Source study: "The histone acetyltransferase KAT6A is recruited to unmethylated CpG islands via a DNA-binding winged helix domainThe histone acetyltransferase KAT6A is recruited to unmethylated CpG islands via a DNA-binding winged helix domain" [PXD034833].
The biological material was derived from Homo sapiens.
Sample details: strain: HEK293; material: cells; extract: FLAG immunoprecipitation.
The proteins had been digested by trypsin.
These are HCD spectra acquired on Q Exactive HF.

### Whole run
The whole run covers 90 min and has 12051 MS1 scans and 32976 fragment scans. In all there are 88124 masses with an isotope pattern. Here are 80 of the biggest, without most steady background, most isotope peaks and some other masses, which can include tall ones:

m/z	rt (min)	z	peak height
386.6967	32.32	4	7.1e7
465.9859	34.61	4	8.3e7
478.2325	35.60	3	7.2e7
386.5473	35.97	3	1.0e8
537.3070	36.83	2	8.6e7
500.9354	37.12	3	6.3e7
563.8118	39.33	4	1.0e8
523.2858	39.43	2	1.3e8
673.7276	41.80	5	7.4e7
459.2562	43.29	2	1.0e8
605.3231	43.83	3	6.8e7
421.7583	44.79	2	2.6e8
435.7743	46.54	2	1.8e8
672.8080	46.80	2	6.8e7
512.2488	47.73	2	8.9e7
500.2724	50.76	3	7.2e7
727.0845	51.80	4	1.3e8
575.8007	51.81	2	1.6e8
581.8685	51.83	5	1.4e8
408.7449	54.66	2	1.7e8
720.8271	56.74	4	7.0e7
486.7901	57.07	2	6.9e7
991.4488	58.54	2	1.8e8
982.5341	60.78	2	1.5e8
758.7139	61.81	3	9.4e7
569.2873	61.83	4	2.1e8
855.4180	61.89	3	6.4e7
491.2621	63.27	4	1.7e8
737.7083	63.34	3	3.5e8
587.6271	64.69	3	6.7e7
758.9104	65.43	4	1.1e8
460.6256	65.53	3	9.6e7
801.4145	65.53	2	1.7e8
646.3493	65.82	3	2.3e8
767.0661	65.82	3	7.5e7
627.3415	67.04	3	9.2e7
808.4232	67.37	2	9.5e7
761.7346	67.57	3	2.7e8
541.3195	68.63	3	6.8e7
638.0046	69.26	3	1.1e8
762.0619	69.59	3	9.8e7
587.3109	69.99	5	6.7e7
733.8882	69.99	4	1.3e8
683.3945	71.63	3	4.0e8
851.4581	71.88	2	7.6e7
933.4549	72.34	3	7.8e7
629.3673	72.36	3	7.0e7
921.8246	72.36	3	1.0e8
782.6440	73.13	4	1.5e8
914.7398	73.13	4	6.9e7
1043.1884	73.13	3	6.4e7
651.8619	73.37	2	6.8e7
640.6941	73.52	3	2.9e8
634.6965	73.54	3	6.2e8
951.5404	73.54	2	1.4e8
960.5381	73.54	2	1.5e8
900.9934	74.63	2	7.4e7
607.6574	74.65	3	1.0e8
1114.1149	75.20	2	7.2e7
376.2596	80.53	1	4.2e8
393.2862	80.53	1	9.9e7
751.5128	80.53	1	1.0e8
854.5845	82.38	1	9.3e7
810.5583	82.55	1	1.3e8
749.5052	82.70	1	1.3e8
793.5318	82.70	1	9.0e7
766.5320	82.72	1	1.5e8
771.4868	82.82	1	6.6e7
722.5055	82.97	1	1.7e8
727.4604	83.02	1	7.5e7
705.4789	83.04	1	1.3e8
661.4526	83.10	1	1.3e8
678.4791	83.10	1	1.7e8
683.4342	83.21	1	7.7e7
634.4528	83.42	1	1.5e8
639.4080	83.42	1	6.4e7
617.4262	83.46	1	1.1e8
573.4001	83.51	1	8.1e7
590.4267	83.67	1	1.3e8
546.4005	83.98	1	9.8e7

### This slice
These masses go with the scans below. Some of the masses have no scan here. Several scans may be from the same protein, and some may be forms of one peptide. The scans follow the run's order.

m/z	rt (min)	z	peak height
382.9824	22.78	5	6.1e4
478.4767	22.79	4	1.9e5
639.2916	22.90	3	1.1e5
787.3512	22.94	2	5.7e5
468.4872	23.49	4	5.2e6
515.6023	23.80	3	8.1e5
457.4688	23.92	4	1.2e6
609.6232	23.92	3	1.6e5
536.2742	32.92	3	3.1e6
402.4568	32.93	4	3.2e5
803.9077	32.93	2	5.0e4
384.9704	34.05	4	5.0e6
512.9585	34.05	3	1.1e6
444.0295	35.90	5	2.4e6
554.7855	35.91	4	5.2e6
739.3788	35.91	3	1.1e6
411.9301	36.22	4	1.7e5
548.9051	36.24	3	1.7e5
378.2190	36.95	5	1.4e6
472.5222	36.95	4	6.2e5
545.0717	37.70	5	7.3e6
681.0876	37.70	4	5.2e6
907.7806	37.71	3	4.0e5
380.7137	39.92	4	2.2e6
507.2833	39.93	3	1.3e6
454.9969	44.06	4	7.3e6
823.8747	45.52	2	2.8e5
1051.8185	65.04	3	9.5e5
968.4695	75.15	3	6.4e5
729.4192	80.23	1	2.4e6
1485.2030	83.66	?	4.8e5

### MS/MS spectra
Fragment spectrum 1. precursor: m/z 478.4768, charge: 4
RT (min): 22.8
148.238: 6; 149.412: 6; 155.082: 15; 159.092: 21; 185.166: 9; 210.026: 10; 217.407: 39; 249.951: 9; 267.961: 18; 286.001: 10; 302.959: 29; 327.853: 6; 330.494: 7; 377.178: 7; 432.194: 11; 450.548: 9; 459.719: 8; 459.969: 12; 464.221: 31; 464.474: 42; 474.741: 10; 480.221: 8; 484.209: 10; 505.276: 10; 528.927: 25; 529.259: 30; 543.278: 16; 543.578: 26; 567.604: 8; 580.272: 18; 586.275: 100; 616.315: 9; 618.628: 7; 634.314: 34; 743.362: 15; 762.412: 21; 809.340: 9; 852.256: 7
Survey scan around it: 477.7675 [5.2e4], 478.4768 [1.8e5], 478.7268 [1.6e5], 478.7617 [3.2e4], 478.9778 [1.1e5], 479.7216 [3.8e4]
Annotated peaks:
155.08	b(2)
159.09	W immonium
464.22	y(16) 4+
464.47	y(16) 4+ iso1
505.28	y(4)
528.93	y(13) 3+
529.26	y(13) 3+ iso1
543.28	y(8) 2+
586.28	y(15) 3+
618.63	y(16) 3+
634.31	y(5)
762.41	y(6)
Match: GPGDGGNRDHWKESDRK - firm

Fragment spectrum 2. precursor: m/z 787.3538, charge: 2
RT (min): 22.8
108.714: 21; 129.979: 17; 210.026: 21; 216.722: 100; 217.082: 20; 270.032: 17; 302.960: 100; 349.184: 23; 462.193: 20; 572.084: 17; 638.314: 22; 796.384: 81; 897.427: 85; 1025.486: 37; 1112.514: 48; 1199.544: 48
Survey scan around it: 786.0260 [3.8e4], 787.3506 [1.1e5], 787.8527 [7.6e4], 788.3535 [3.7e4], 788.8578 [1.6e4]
Annotated peaks:
217.08	internal SE
349.18	y(3)
638.31	y(6)
796.38	y(8)
897.43	y(9)
1025.49	y(10)
1112.51	y(11)
1199.54	y(12)
Match: TGSESSQTGTSTTSSR - good

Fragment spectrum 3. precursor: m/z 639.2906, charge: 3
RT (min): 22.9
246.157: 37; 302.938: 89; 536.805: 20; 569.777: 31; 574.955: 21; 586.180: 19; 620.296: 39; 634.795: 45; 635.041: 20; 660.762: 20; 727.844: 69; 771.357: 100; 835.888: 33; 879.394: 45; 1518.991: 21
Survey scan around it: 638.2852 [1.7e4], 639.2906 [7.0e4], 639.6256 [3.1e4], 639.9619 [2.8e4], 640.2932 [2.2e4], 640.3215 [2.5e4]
Annotated peaks:
246.16	y(2)
569.78	y(11) 2+
620.30	y(12) 2+
727.84	y(14) 2+
771.36	y(15) 2+
835.89	y(16) 2+
879.39	y(17) 2+
Match: TGSESSQTGTSTTSSRN[Deamidated]AR - good

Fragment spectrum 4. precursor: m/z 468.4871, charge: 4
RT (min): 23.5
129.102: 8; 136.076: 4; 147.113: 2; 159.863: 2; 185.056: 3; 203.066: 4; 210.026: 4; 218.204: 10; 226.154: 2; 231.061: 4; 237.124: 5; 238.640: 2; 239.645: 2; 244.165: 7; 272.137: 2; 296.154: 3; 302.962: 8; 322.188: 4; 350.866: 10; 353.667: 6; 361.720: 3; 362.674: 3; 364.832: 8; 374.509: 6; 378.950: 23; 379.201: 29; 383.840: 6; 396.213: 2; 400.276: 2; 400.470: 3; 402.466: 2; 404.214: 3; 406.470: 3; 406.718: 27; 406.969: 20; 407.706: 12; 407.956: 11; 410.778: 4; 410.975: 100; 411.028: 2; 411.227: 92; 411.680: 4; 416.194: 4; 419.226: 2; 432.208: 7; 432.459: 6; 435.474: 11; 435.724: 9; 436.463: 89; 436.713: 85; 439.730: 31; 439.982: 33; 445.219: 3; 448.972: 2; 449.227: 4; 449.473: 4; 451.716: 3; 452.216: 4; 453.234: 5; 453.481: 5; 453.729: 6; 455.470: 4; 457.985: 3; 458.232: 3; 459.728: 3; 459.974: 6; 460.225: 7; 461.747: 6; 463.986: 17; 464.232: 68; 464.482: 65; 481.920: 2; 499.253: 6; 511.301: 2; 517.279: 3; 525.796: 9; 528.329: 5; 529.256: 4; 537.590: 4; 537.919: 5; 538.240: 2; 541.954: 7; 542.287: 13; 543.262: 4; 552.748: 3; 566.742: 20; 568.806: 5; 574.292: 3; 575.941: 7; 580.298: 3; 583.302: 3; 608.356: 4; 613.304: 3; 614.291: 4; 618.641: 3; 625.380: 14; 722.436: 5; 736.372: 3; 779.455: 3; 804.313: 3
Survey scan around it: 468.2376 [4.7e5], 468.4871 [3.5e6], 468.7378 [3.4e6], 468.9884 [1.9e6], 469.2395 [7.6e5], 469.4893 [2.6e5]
Annotated peaks:
129.10	y(1)-H2O
136.08	Y immonium
147.11	y(1)
203.07	a(2)
226.15	y(2)-H2O
231.06	b(2)
244.17	y(2)
350.87	y(9) 3+
353.67	b(5) 2+
361.72	y(6) 2+
364.83	b(8) 3+
383.84	b(9) 3+
410.98	y(13) 4+
411.23	y(13) 4+ iso1
416.19	b(10) 3+
439.73	y(14) 4+
439.98	y(14) 4+ iso1
463.99	prec-H2O 4+
464.23	prec-NH3 4+
464.48	prec-NH3 4+ iso1
511.30	y(4)-NH3
517.28	y(9)-NH3 2+
525.80	y(9) 2+
528.33	y(4)
538.24	b(8)-NH3 2+
543.26	b(13) 3+
566.74	b(9)-NH3 2+
583.30	y(10) 2+
608.36	y(5)-NH3
625.38	y(5)
722.44	y(6)
779.46	y(7)
Match: DDYRRDDRGPPQRPK - firm

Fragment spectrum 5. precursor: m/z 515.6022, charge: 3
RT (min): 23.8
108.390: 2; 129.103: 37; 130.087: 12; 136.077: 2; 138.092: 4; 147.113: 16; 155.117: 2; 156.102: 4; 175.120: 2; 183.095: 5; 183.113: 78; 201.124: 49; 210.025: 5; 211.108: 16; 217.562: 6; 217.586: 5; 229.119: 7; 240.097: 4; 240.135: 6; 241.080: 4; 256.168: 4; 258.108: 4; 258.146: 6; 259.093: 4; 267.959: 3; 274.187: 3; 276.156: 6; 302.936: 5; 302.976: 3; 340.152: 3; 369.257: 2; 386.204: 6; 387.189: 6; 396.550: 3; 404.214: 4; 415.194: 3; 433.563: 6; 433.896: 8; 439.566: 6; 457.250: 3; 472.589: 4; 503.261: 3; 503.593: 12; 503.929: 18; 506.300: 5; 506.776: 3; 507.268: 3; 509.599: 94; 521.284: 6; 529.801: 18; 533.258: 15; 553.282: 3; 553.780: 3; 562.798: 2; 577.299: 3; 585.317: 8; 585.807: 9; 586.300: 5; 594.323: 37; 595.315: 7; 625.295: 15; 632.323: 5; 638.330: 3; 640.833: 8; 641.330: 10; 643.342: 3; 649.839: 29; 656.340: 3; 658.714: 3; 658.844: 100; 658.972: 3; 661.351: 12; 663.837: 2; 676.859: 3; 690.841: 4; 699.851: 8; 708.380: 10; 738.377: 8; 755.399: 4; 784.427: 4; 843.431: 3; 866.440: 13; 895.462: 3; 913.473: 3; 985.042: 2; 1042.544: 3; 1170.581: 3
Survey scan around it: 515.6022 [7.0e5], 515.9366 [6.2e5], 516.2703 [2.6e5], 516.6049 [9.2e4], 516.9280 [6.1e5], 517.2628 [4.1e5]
Annotated peaks:
129.10	y(1)-H2O
130.09	y(1)-NH3
147.11	y(1)
201.12	a(2)
211.11	b(2)-H2O
229.12	b(2)
240.10	internal EQ-H2O
241.08	internal EE-H2O
258.11	internal EQ
258.15	y(2)-H2O
259.09	internal EE
276.16	y(2)
340.15	b(3)-H2O
386.20	y(3)-H2O
387.19	y(3)-NH3
396.55	y(9) 3+
404.21	y(3)
415.19	internal EER
439.57	y(10) 3+
472.59	y(11) 3+
506.78	b(8) 2+
509.60	prec-H2O 3+
521.28	y(8)-NH3 2+
529.80	y(8) 2+
533.26	y(4)
585.32	y(9)-H2O 2+
585.81	y(9)-NH3 2+
594.32	y(9) 2+
625.30	b(5)-H2O
643.34	y(5)-H2O
649.84	y(10)-H2O 2+
658.84	y(10) 2+
661.35	y(5)
690.84	b(11)-H2O 2+
699.85	b(11) 2+
708.38	y(11) 2+
738.38	b(6)-H2O
866.44	b(7)-H2O
Match: EVEERLQKEQEK - firm

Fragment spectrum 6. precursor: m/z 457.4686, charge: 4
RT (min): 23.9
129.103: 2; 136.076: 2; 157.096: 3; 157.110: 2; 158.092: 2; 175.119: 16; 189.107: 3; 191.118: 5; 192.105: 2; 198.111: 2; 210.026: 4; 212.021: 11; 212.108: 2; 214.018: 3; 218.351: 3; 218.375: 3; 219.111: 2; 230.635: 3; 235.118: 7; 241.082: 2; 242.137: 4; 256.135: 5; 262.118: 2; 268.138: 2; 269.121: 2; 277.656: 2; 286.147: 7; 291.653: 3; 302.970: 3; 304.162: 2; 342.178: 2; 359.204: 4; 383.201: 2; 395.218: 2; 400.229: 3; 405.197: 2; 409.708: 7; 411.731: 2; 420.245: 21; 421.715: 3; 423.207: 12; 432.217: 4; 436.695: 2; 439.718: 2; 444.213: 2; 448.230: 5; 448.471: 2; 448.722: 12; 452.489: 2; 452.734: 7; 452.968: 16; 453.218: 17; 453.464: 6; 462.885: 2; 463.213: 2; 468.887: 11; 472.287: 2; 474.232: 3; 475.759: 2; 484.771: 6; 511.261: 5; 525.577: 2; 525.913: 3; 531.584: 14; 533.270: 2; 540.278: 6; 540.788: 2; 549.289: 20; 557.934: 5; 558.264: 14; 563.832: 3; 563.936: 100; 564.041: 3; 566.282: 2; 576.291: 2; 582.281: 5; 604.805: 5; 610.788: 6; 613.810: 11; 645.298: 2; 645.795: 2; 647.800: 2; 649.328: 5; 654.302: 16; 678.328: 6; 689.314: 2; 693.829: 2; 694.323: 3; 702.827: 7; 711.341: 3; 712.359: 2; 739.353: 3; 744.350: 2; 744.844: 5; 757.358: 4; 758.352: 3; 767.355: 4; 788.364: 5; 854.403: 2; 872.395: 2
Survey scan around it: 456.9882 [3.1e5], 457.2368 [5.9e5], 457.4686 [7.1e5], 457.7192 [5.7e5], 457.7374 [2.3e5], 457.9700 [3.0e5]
Annotated peaks:
157.11	y(1)-H2O
158.09	y(1)-NH3
175.12	y(1)
212.11	b(3) 2+
268.14	b(2)-H2O
269.12	b(2)-NH3
286.15	b(2)
304.16	y(2)
395.22	a(3)
405.20	b(3)-H2O
423.21	b(3)
432.22	y(3)
452.97	prec-H2O 4+
453.22	prec-NH3 4+
468.89	y(11) 3+
533.27	y(4)
610.79	y(9) 2+
645.30	y(10)-H2O 2+
645.80	y(10)-NH3 2+
647.80	b(10) 2+
654.30	y(10) 2+
689.31	b(11)-H2O 2+
693.83	y(11)-H2O 2+
694.32	y(11)-NH3 2+
702.83	y(11) 2+
Match: ERHPSWRSEETQER - firm

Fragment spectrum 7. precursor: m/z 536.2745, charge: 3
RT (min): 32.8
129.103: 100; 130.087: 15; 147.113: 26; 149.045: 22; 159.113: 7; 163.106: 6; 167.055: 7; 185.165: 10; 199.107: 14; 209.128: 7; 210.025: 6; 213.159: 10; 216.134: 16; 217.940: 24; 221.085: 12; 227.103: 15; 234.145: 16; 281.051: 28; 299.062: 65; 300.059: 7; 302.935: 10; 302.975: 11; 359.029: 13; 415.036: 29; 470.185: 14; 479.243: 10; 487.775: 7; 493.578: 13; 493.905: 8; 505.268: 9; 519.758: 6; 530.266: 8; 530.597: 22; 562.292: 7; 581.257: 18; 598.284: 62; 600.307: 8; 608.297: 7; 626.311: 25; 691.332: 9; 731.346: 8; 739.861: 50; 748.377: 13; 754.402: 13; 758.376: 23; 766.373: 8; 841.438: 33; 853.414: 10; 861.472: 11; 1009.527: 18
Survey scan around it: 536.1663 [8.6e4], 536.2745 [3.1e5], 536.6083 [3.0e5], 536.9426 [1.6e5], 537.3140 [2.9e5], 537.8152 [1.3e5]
Annotated peaks:
129.10	y(1)-H2O
130.09	y(1)-NH3
147.11	y(1)
199.11	internal PE-CO
209.13	b(2)-NH3
216.13	y(2)-H2O
227.10	internal PE
234.15	y(2)
470.19	internal PEEN
479.24	y(5)
493.58	y(14) 3+
505.27	y(10) 2+
530.27	prec-H2O 3+
530.60	prec-NH3 3+
562.29	y(11) 2+
581.26	b(5)-NH3
598.28	b(5)
608.30	b(11) 2+
626.31	y(6)
691.33	y(13) 2+
731.35	y(14)-NH3 2+
739.86	y(14) 2+
748.38	b(7)-H2O
754.40	y(7)
766.37	b(7)
841.44	y(8)
853.41	b(8)
1009.53	y(10)
Match: KPEENPASKFSSASK - firm

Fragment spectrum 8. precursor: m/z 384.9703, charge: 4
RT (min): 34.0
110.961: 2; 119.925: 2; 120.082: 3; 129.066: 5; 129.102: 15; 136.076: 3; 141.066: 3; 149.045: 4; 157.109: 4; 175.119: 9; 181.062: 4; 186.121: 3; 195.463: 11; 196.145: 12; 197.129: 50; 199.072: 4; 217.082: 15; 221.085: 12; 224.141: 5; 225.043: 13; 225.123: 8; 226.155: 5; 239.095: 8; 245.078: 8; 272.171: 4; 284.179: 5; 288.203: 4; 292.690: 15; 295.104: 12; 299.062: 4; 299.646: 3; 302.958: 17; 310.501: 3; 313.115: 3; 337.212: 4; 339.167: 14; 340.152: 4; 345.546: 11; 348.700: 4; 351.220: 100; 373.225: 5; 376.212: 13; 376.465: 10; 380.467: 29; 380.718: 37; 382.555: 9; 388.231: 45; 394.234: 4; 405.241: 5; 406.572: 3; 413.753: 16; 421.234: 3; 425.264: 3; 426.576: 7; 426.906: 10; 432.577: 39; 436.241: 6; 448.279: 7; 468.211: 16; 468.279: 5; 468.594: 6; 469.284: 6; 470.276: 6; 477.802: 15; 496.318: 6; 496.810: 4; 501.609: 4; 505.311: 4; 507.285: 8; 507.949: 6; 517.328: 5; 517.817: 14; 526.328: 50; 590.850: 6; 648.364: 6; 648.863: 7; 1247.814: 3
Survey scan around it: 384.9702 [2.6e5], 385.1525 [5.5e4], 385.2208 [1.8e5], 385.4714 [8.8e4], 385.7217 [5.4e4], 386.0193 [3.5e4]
Annotated peaks:
157.11	y(1)-H2O
175.12	y(1)
195.46	y(4) 3+
217.08	internal DE-CO
224.14	b(2)-H2O
225.12	b(2)-NH3
226.16	internal PK
245.08	internal DE
272.17	y(2)
284.18	y(4)-NH3 2+
292.69	y(4) 2+
339.17	b(3)-H2O
340.15	b(3)-NH3
348.70	y(5)-NH3 2+
351.22	y(8) 3+
380.47	prec-H2O 4+
380.72	prec-NH3 4+
394.23	y(9) 3+
405.24	y(6)-NH3 2+
413.75	y(6) 2+
432.58	y(10) 3+
468.21	b(4)-H2O
468.28	internal EPKL
469.28	y(7)-NH3 2+
470.28	y(11) 3+
477.80	y(7) 2+
517.33	y(8)-H2O 2+
517.82	y(8)-NH3 2+
526.33	y(8) 2+
590.85	y(9) 2+
648.36	y(10) 2+
648.86	y(10) 2+ iso1
Match: QLDEPKLERRPR - firm

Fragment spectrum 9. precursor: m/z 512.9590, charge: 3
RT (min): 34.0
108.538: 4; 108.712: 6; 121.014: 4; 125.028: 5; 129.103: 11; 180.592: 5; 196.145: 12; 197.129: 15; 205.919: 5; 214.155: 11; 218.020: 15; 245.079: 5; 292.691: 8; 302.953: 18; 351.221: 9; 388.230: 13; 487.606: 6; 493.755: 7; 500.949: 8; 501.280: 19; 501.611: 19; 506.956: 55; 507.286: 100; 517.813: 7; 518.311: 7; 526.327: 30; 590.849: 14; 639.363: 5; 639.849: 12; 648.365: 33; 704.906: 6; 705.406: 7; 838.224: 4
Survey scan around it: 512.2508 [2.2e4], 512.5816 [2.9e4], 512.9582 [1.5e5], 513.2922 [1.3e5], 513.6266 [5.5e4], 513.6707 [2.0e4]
Same neutral mass as scan 8, at another charge and at about the same time. Recurring here: that scan's y(4) 2+, y(8) 2+, y(9) 2+ and y(10) 2+.
Annotated peaks:
214.16	a(2)
245.08	internal DE
292.69	y(4) 2+
506.96	prec-H2O 3+
507.29	prec-NH3 3+
517.81	y(8)-NH3 2+
518.31	y(8)-NH3 2+ iso1
526.33	y(8) 2+
590.85	y(9) 2+
639.36	y(10)-H2O 2+
639.85	y(10)-NH3 2+
648.37	y(10) 2+
704.91	y(11) 2+
705.41	y(11) 2+ iso1
Match: QLDEPKLERRPR - good

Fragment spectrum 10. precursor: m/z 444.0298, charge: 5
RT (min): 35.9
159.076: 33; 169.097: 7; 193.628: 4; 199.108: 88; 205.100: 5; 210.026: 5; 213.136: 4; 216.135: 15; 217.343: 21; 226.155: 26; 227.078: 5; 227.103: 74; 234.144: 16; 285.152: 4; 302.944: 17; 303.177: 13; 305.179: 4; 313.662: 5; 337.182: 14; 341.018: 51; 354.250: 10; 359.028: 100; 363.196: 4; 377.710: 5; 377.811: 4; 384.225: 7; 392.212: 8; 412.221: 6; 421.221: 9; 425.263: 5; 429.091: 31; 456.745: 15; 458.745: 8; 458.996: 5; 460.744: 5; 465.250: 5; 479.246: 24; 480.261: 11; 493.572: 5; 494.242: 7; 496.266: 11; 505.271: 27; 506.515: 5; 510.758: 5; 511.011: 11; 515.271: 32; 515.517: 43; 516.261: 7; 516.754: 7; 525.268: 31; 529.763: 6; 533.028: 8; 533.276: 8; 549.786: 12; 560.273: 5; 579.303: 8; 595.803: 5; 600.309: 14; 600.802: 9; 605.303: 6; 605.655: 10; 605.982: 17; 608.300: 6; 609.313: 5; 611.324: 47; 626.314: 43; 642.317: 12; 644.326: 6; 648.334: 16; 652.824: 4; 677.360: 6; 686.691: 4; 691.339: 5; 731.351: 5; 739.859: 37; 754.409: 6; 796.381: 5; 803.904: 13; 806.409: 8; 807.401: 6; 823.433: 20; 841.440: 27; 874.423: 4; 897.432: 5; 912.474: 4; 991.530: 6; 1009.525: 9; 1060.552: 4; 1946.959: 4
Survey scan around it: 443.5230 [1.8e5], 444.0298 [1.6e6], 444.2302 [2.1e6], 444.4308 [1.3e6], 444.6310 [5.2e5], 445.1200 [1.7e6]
Against scan 7, this peptide measures about 609.31 Da heavier. Shared peaks include scan 7's y(6), y(7), y(8), y(10), y(10) 2+, y(13) 2+, y(14) 2+ and y(14) 3+.
Annotated peaks:
159.08	b(2)
216.14	y(2)-H2O
234.14	y(2)
305.18	y(3)
313.66	y(6) 2+
337.18	y(10) 3+
354.25	internal PKK
377.71	y(7) 2+
384.23	internal PASK
392.21	y(4)
412.22	y(8)-H2O 2+
421.22	y(8) 2+
456.75	y(9) 2+
479.25	y(5)
493.57	y(14) 3+
496.27	y(10)-H2O 2+
505.27	y(10) 2+
608.30	y(6)-H2O
611.32	y(17) 3+
626.31	y(6)
644.33	b(12)-NH3 2+
652.82	b(12) 2+
686.69	y(19) 3+
691.34	y(13) 2+
731.35	y(14)-NH3 2+
739.86	y(14) 2+
754.41	y(7)
803.90	y(15) 2+
823.43	y(8)-H2O
841.44	y(8)
912.47	y(9)
991.53	y(10)-H2O
1009.53	y(10)
Match: SAPEPKKPEENPASKFSSASK - firm

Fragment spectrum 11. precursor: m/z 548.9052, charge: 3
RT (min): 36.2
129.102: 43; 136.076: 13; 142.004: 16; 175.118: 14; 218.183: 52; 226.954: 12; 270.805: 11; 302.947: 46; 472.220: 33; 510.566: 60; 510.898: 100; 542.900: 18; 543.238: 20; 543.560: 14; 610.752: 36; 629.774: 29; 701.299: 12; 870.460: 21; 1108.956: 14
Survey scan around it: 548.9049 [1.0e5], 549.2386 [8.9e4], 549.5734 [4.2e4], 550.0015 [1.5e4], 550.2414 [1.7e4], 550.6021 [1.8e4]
Annotated peaks:
136.08	Y immonium
175.12	y(1)
472.22	y(11) 3+
510.57	y(12) 3+
510.90	y(12) 3+ iso1
542.90	prec-H2O 3+
543.24	prec-NH3 3+
610.75	b(10) 2+
629.77	y(10) 2+
Match: DDRSWSSRDDYSR - good

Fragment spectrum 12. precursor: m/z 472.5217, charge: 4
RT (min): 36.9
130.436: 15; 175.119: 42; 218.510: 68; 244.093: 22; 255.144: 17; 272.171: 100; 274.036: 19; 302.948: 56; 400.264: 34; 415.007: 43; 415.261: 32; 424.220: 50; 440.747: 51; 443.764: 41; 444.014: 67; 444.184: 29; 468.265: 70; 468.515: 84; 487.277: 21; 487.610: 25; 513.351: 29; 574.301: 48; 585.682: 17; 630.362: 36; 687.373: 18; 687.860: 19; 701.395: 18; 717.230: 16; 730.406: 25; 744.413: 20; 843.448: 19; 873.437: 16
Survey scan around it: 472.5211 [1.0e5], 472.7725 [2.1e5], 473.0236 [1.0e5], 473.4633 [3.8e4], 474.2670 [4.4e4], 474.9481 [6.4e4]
Annotated peaks:
175.12	y(1)
255.14	y(2)-NH3
272.17	y(2)
400.26	y(3)
415.01	y(14) 4+
415.26	y(14) 4+ iso1
443.76	y(15) 4+
444.01	y(15) 4+ iso1
444.18	b(4)
468.27	prec-NH3 4+
468.52	prec-NH3 4+ iso1
513.35	y(4)
574.30	b(10) 2+
687.86	b(12) 2+
744.41	b(13) 2+
Match: DDRGPPQRPKLNLKPR - good

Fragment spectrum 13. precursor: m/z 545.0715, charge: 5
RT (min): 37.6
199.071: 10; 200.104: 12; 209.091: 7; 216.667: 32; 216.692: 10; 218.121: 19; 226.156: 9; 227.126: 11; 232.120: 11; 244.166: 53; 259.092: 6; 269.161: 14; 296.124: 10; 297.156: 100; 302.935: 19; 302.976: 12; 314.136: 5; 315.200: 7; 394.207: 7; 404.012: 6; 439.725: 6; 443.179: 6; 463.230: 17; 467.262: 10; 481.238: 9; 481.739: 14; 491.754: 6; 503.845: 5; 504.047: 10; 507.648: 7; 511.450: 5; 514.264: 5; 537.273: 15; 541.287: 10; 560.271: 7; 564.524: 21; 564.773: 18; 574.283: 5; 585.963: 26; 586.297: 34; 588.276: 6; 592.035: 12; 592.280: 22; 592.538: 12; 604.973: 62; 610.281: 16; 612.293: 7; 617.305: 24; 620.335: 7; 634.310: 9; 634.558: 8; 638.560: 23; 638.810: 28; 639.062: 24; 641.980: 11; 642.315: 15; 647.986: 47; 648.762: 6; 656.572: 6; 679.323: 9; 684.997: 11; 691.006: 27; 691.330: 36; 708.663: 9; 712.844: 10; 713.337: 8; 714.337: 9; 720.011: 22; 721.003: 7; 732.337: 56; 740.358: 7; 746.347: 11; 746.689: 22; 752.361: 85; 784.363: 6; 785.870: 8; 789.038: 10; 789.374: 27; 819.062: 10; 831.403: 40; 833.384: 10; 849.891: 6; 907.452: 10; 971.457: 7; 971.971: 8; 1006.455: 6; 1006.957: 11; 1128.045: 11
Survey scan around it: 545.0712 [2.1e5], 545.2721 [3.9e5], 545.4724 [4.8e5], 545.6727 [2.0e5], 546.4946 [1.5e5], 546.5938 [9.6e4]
Annotated peaks:
226.16	y(2)-H2O
244.17	y(2)
296.12	internal PSE-H2O
297.16	internal PAQ
314.14	internal PSE
315.20	y(3)
394.21	internal PAQP
443.18	internal PSEE
467.26	b(5)
481.24	internal PAQPS
537.27	y(10) 2+
585.96	y(16) 3+
586.30	y(16) 3+ iso1
588.28	b(17) 3+
604.97	y(17) 3+
610.28	internal PAQPSE
617.31	y(6)
634.31	b(7)-NH3
638.81	b(13) 2+
647.99	y(18) 3+
691.01	y(19) 3+
714.34	y(7)-H2O
720.01	y(20) 3+
732.34	y(7)
752.36	y(21) 3+
831.40	y(8)
971.46	y(18) 2+
1128.05	y(21) 2+
Match: VAPAQPSEEGPGRKDENKVDGMNAPK - firm

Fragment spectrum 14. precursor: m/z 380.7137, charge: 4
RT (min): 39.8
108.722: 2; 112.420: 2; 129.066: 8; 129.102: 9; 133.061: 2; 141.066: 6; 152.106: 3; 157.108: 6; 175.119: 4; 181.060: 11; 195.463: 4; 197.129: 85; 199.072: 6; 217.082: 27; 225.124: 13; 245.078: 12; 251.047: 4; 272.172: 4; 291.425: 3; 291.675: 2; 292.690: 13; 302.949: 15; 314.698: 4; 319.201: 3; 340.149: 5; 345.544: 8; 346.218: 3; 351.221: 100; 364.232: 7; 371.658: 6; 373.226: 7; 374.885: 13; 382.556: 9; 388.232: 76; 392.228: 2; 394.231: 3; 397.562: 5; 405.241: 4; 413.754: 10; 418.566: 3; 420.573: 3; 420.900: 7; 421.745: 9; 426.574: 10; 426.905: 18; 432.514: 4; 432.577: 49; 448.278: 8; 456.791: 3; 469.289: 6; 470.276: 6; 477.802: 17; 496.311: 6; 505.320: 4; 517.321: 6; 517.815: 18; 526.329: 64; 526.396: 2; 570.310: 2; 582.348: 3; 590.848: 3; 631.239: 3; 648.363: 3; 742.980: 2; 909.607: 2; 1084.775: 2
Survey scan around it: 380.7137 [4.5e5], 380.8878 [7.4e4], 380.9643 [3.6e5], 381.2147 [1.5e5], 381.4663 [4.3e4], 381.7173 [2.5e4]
Relative to scan 8, the neutral mass is about 17.03 Da lighter. The peaks in common include that scan's y(7) 2+, y(8) 2+, y(8) 3+, y(9) 2+, y(9) 3+, y(10) 2+, y(10) 3+ and y(11) 3+.
Annotated peaks:
157.11	y(1)-H2O
175.12	y(1)
195.46	y(4) 3+
197.13	a(2)
217.08	internal DE-CO
225.12	b(2)
245.08	internal DE
272.17	y(2)
292.69	y(4) 2+
340.15	b(3)
351.22	y(8) 3+
394.23	y(9) 3+
405.24	y(6)-NH3 2+
413.75	y(6) 2+
432.58	y(10) 3+
469.29	y(7)-NH3 2+
470.28	y(11) 3+
477.80	y(7) 2+
517.32	y(8)-H2O 2+
517.82	y(8)-NH3 2+
526.33	y(8) 2+
590.85	y(9) 2+
648.36	y(10) 2+
Match: [Gln->pyro-Glu]-QLDEPKLERRPR - firm

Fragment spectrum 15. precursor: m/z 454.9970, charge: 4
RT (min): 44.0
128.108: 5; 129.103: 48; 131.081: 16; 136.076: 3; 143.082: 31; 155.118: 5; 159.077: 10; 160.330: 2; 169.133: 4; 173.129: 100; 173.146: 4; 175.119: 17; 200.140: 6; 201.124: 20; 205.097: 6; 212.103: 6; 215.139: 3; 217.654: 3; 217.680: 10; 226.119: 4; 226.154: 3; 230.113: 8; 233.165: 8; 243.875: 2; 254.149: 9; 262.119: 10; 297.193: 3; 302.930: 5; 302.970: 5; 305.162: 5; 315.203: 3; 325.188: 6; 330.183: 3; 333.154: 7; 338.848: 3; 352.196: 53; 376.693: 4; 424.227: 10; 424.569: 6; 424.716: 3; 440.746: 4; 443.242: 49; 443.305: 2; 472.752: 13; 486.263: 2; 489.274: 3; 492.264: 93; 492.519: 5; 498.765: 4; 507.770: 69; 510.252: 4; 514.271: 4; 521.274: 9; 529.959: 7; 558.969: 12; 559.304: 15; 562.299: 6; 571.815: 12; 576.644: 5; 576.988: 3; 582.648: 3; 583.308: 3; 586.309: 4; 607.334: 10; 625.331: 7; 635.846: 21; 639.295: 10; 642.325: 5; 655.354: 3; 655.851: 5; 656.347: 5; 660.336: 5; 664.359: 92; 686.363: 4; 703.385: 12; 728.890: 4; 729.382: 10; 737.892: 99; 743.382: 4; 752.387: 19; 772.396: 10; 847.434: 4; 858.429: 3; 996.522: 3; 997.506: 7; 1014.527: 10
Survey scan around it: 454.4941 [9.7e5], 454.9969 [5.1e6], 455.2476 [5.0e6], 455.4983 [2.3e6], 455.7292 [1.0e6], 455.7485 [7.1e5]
Annotated peaks:
131.08	internal AS-CO
143.08	b(2)
159.08	internal AS
173.13	internal SI-CO
175.12	y(1)
200.14	internal AK
201.12	internal SI
205.10	internal FG
212.10	b(3)-H2O
226.15	internal KP
230.11	b(3)
262.12	internal FGG
297.19	internal AKP
325.19	b(4)-H2O
333.15	internal FGGA
338.85	y(9) 3+
352.20	y(6) 2+
443.24	y(13) 3+
492.26	y(14) 3+
498.77	y(9)-H2O 2+
507.77	y(9) 2+
514.27	y(4)-NH3
529.96	y(15) 3+
558.97	y(16) 3+
559.30	y(16) 3+ iso1
571.82	y(10) 2+
582.65	y(17) 3+
607.33	y(11) 2+
635.85	y(12) 2+
655.35	y(13)-H2O 2+
664.36	y(13) 2+
686.36	y(6)-NH3
703.39	y(6)
728.89	y(14)-H2O 2+
729.38	y(14)-NH3 2+
737.89	y(14) 2+
996.52	y(9)-H2O
997.51	y(9)-NH3
1014.53	y(9)
Match: AASIFGGAKPVDTAARER - firm

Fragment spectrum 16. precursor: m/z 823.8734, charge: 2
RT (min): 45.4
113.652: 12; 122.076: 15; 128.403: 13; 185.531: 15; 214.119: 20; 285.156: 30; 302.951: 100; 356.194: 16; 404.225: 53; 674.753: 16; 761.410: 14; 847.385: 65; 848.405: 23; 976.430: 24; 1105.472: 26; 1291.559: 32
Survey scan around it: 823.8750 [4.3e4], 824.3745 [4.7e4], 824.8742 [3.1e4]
Annotated peaks:
285.16	b(2)
356.19	b(3)
1291.56	y(12)
Match: K[Acetyl]NAC[Carbamidomethyl]NGDSGGPLVC[Carbamidomethyl]R - tentative

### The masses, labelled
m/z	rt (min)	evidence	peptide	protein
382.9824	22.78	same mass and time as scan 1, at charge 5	GPGDGGNRDHWKESDRK	EIF4B
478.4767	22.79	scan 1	GPGDGGNRDHWKESDRK	EIF4B
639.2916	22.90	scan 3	TGSESSQTGTSTTSSRN[Deamidated]AR	EIF4B
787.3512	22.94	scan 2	TGSESSQTGTSTTSSR	EIF4B
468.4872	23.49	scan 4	DDYRRDDRGPPQRPK	EIF4B
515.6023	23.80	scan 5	EVEERLQKEQEK	EIF4B
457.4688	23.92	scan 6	ERHPSWRSEETQER	EIF4B
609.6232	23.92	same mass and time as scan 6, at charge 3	ERHPSWRSEETQER	EIF4B
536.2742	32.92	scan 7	KPEENPASKFSSASK	EIF4B
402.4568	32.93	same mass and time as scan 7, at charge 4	KPEENPASKFSSASK	EIF4B
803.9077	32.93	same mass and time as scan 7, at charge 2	KPEENPASKFSSASK	EIF4B
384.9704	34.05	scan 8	QLDEPKLERRPR	EIF4B
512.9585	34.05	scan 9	QLDEPKLERRPR	EIF4B
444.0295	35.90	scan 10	SAPEPKKPEENPASKFSSASK	EIF4B
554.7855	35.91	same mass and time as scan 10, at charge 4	SAPEPKKPEENPASKFSSASK	EIF4B
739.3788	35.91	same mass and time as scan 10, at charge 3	SAPEPKKPEENPASKFSSASK	EIF4B
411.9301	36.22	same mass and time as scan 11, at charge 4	DDRSWSSRDDYSR	EIF4B
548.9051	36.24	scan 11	DDRSWSSRDDYSR	EIF4B
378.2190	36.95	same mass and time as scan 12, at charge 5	DDRGPPQRPKLNLKPR	EIF4B
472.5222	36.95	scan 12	DDRGPPQRPKLNLKPR	EIF4B
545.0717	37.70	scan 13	VAPAQPSEEGPGRKDENKVDGMNAPK	EIF4B
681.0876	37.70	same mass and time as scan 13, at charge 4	VAPAQPSEEGPGRKDENKVDGMNAPK	EIF4B
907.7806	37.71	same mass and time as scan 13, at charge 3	VAPAQPSEEGPGRKDENKVDGMNAPK	EIF4B
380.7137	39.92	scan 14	[Gln->pyro-Glu]-QLDEPKLERRPR	EIF4B
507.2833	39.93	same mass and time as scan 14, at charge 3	[Gln->pyro-Glu]-QLDEPKLERRPR	EIF4B
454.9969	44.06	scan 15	AASIFGGAKPVDTAARER	EIF4B
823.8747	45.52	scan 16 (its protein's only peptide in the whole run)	K[Acetyl]NAC[Carbamidomethyl]NGDSGGPLVC[Carbamidomethyl]R (only a guess)	KLK7, if the peptide is right (rests on one peptide)
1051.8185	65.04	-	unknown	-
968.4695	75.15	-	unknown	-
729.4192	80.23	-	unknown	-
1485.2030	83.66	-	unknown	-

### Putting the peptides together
- Scans 1, 2, 3, 4, 5, 6, 7, 8, 9, 10, 11, 12, 13, 14 and 15: 13 peptides of Eukaryotic translation initiation factor 4B (EIF4B, P23588). These scans cover residues 306-339, 357-386, 390-415, 420-438, 512-537, 546-562 and 572-592 of its 611 residues.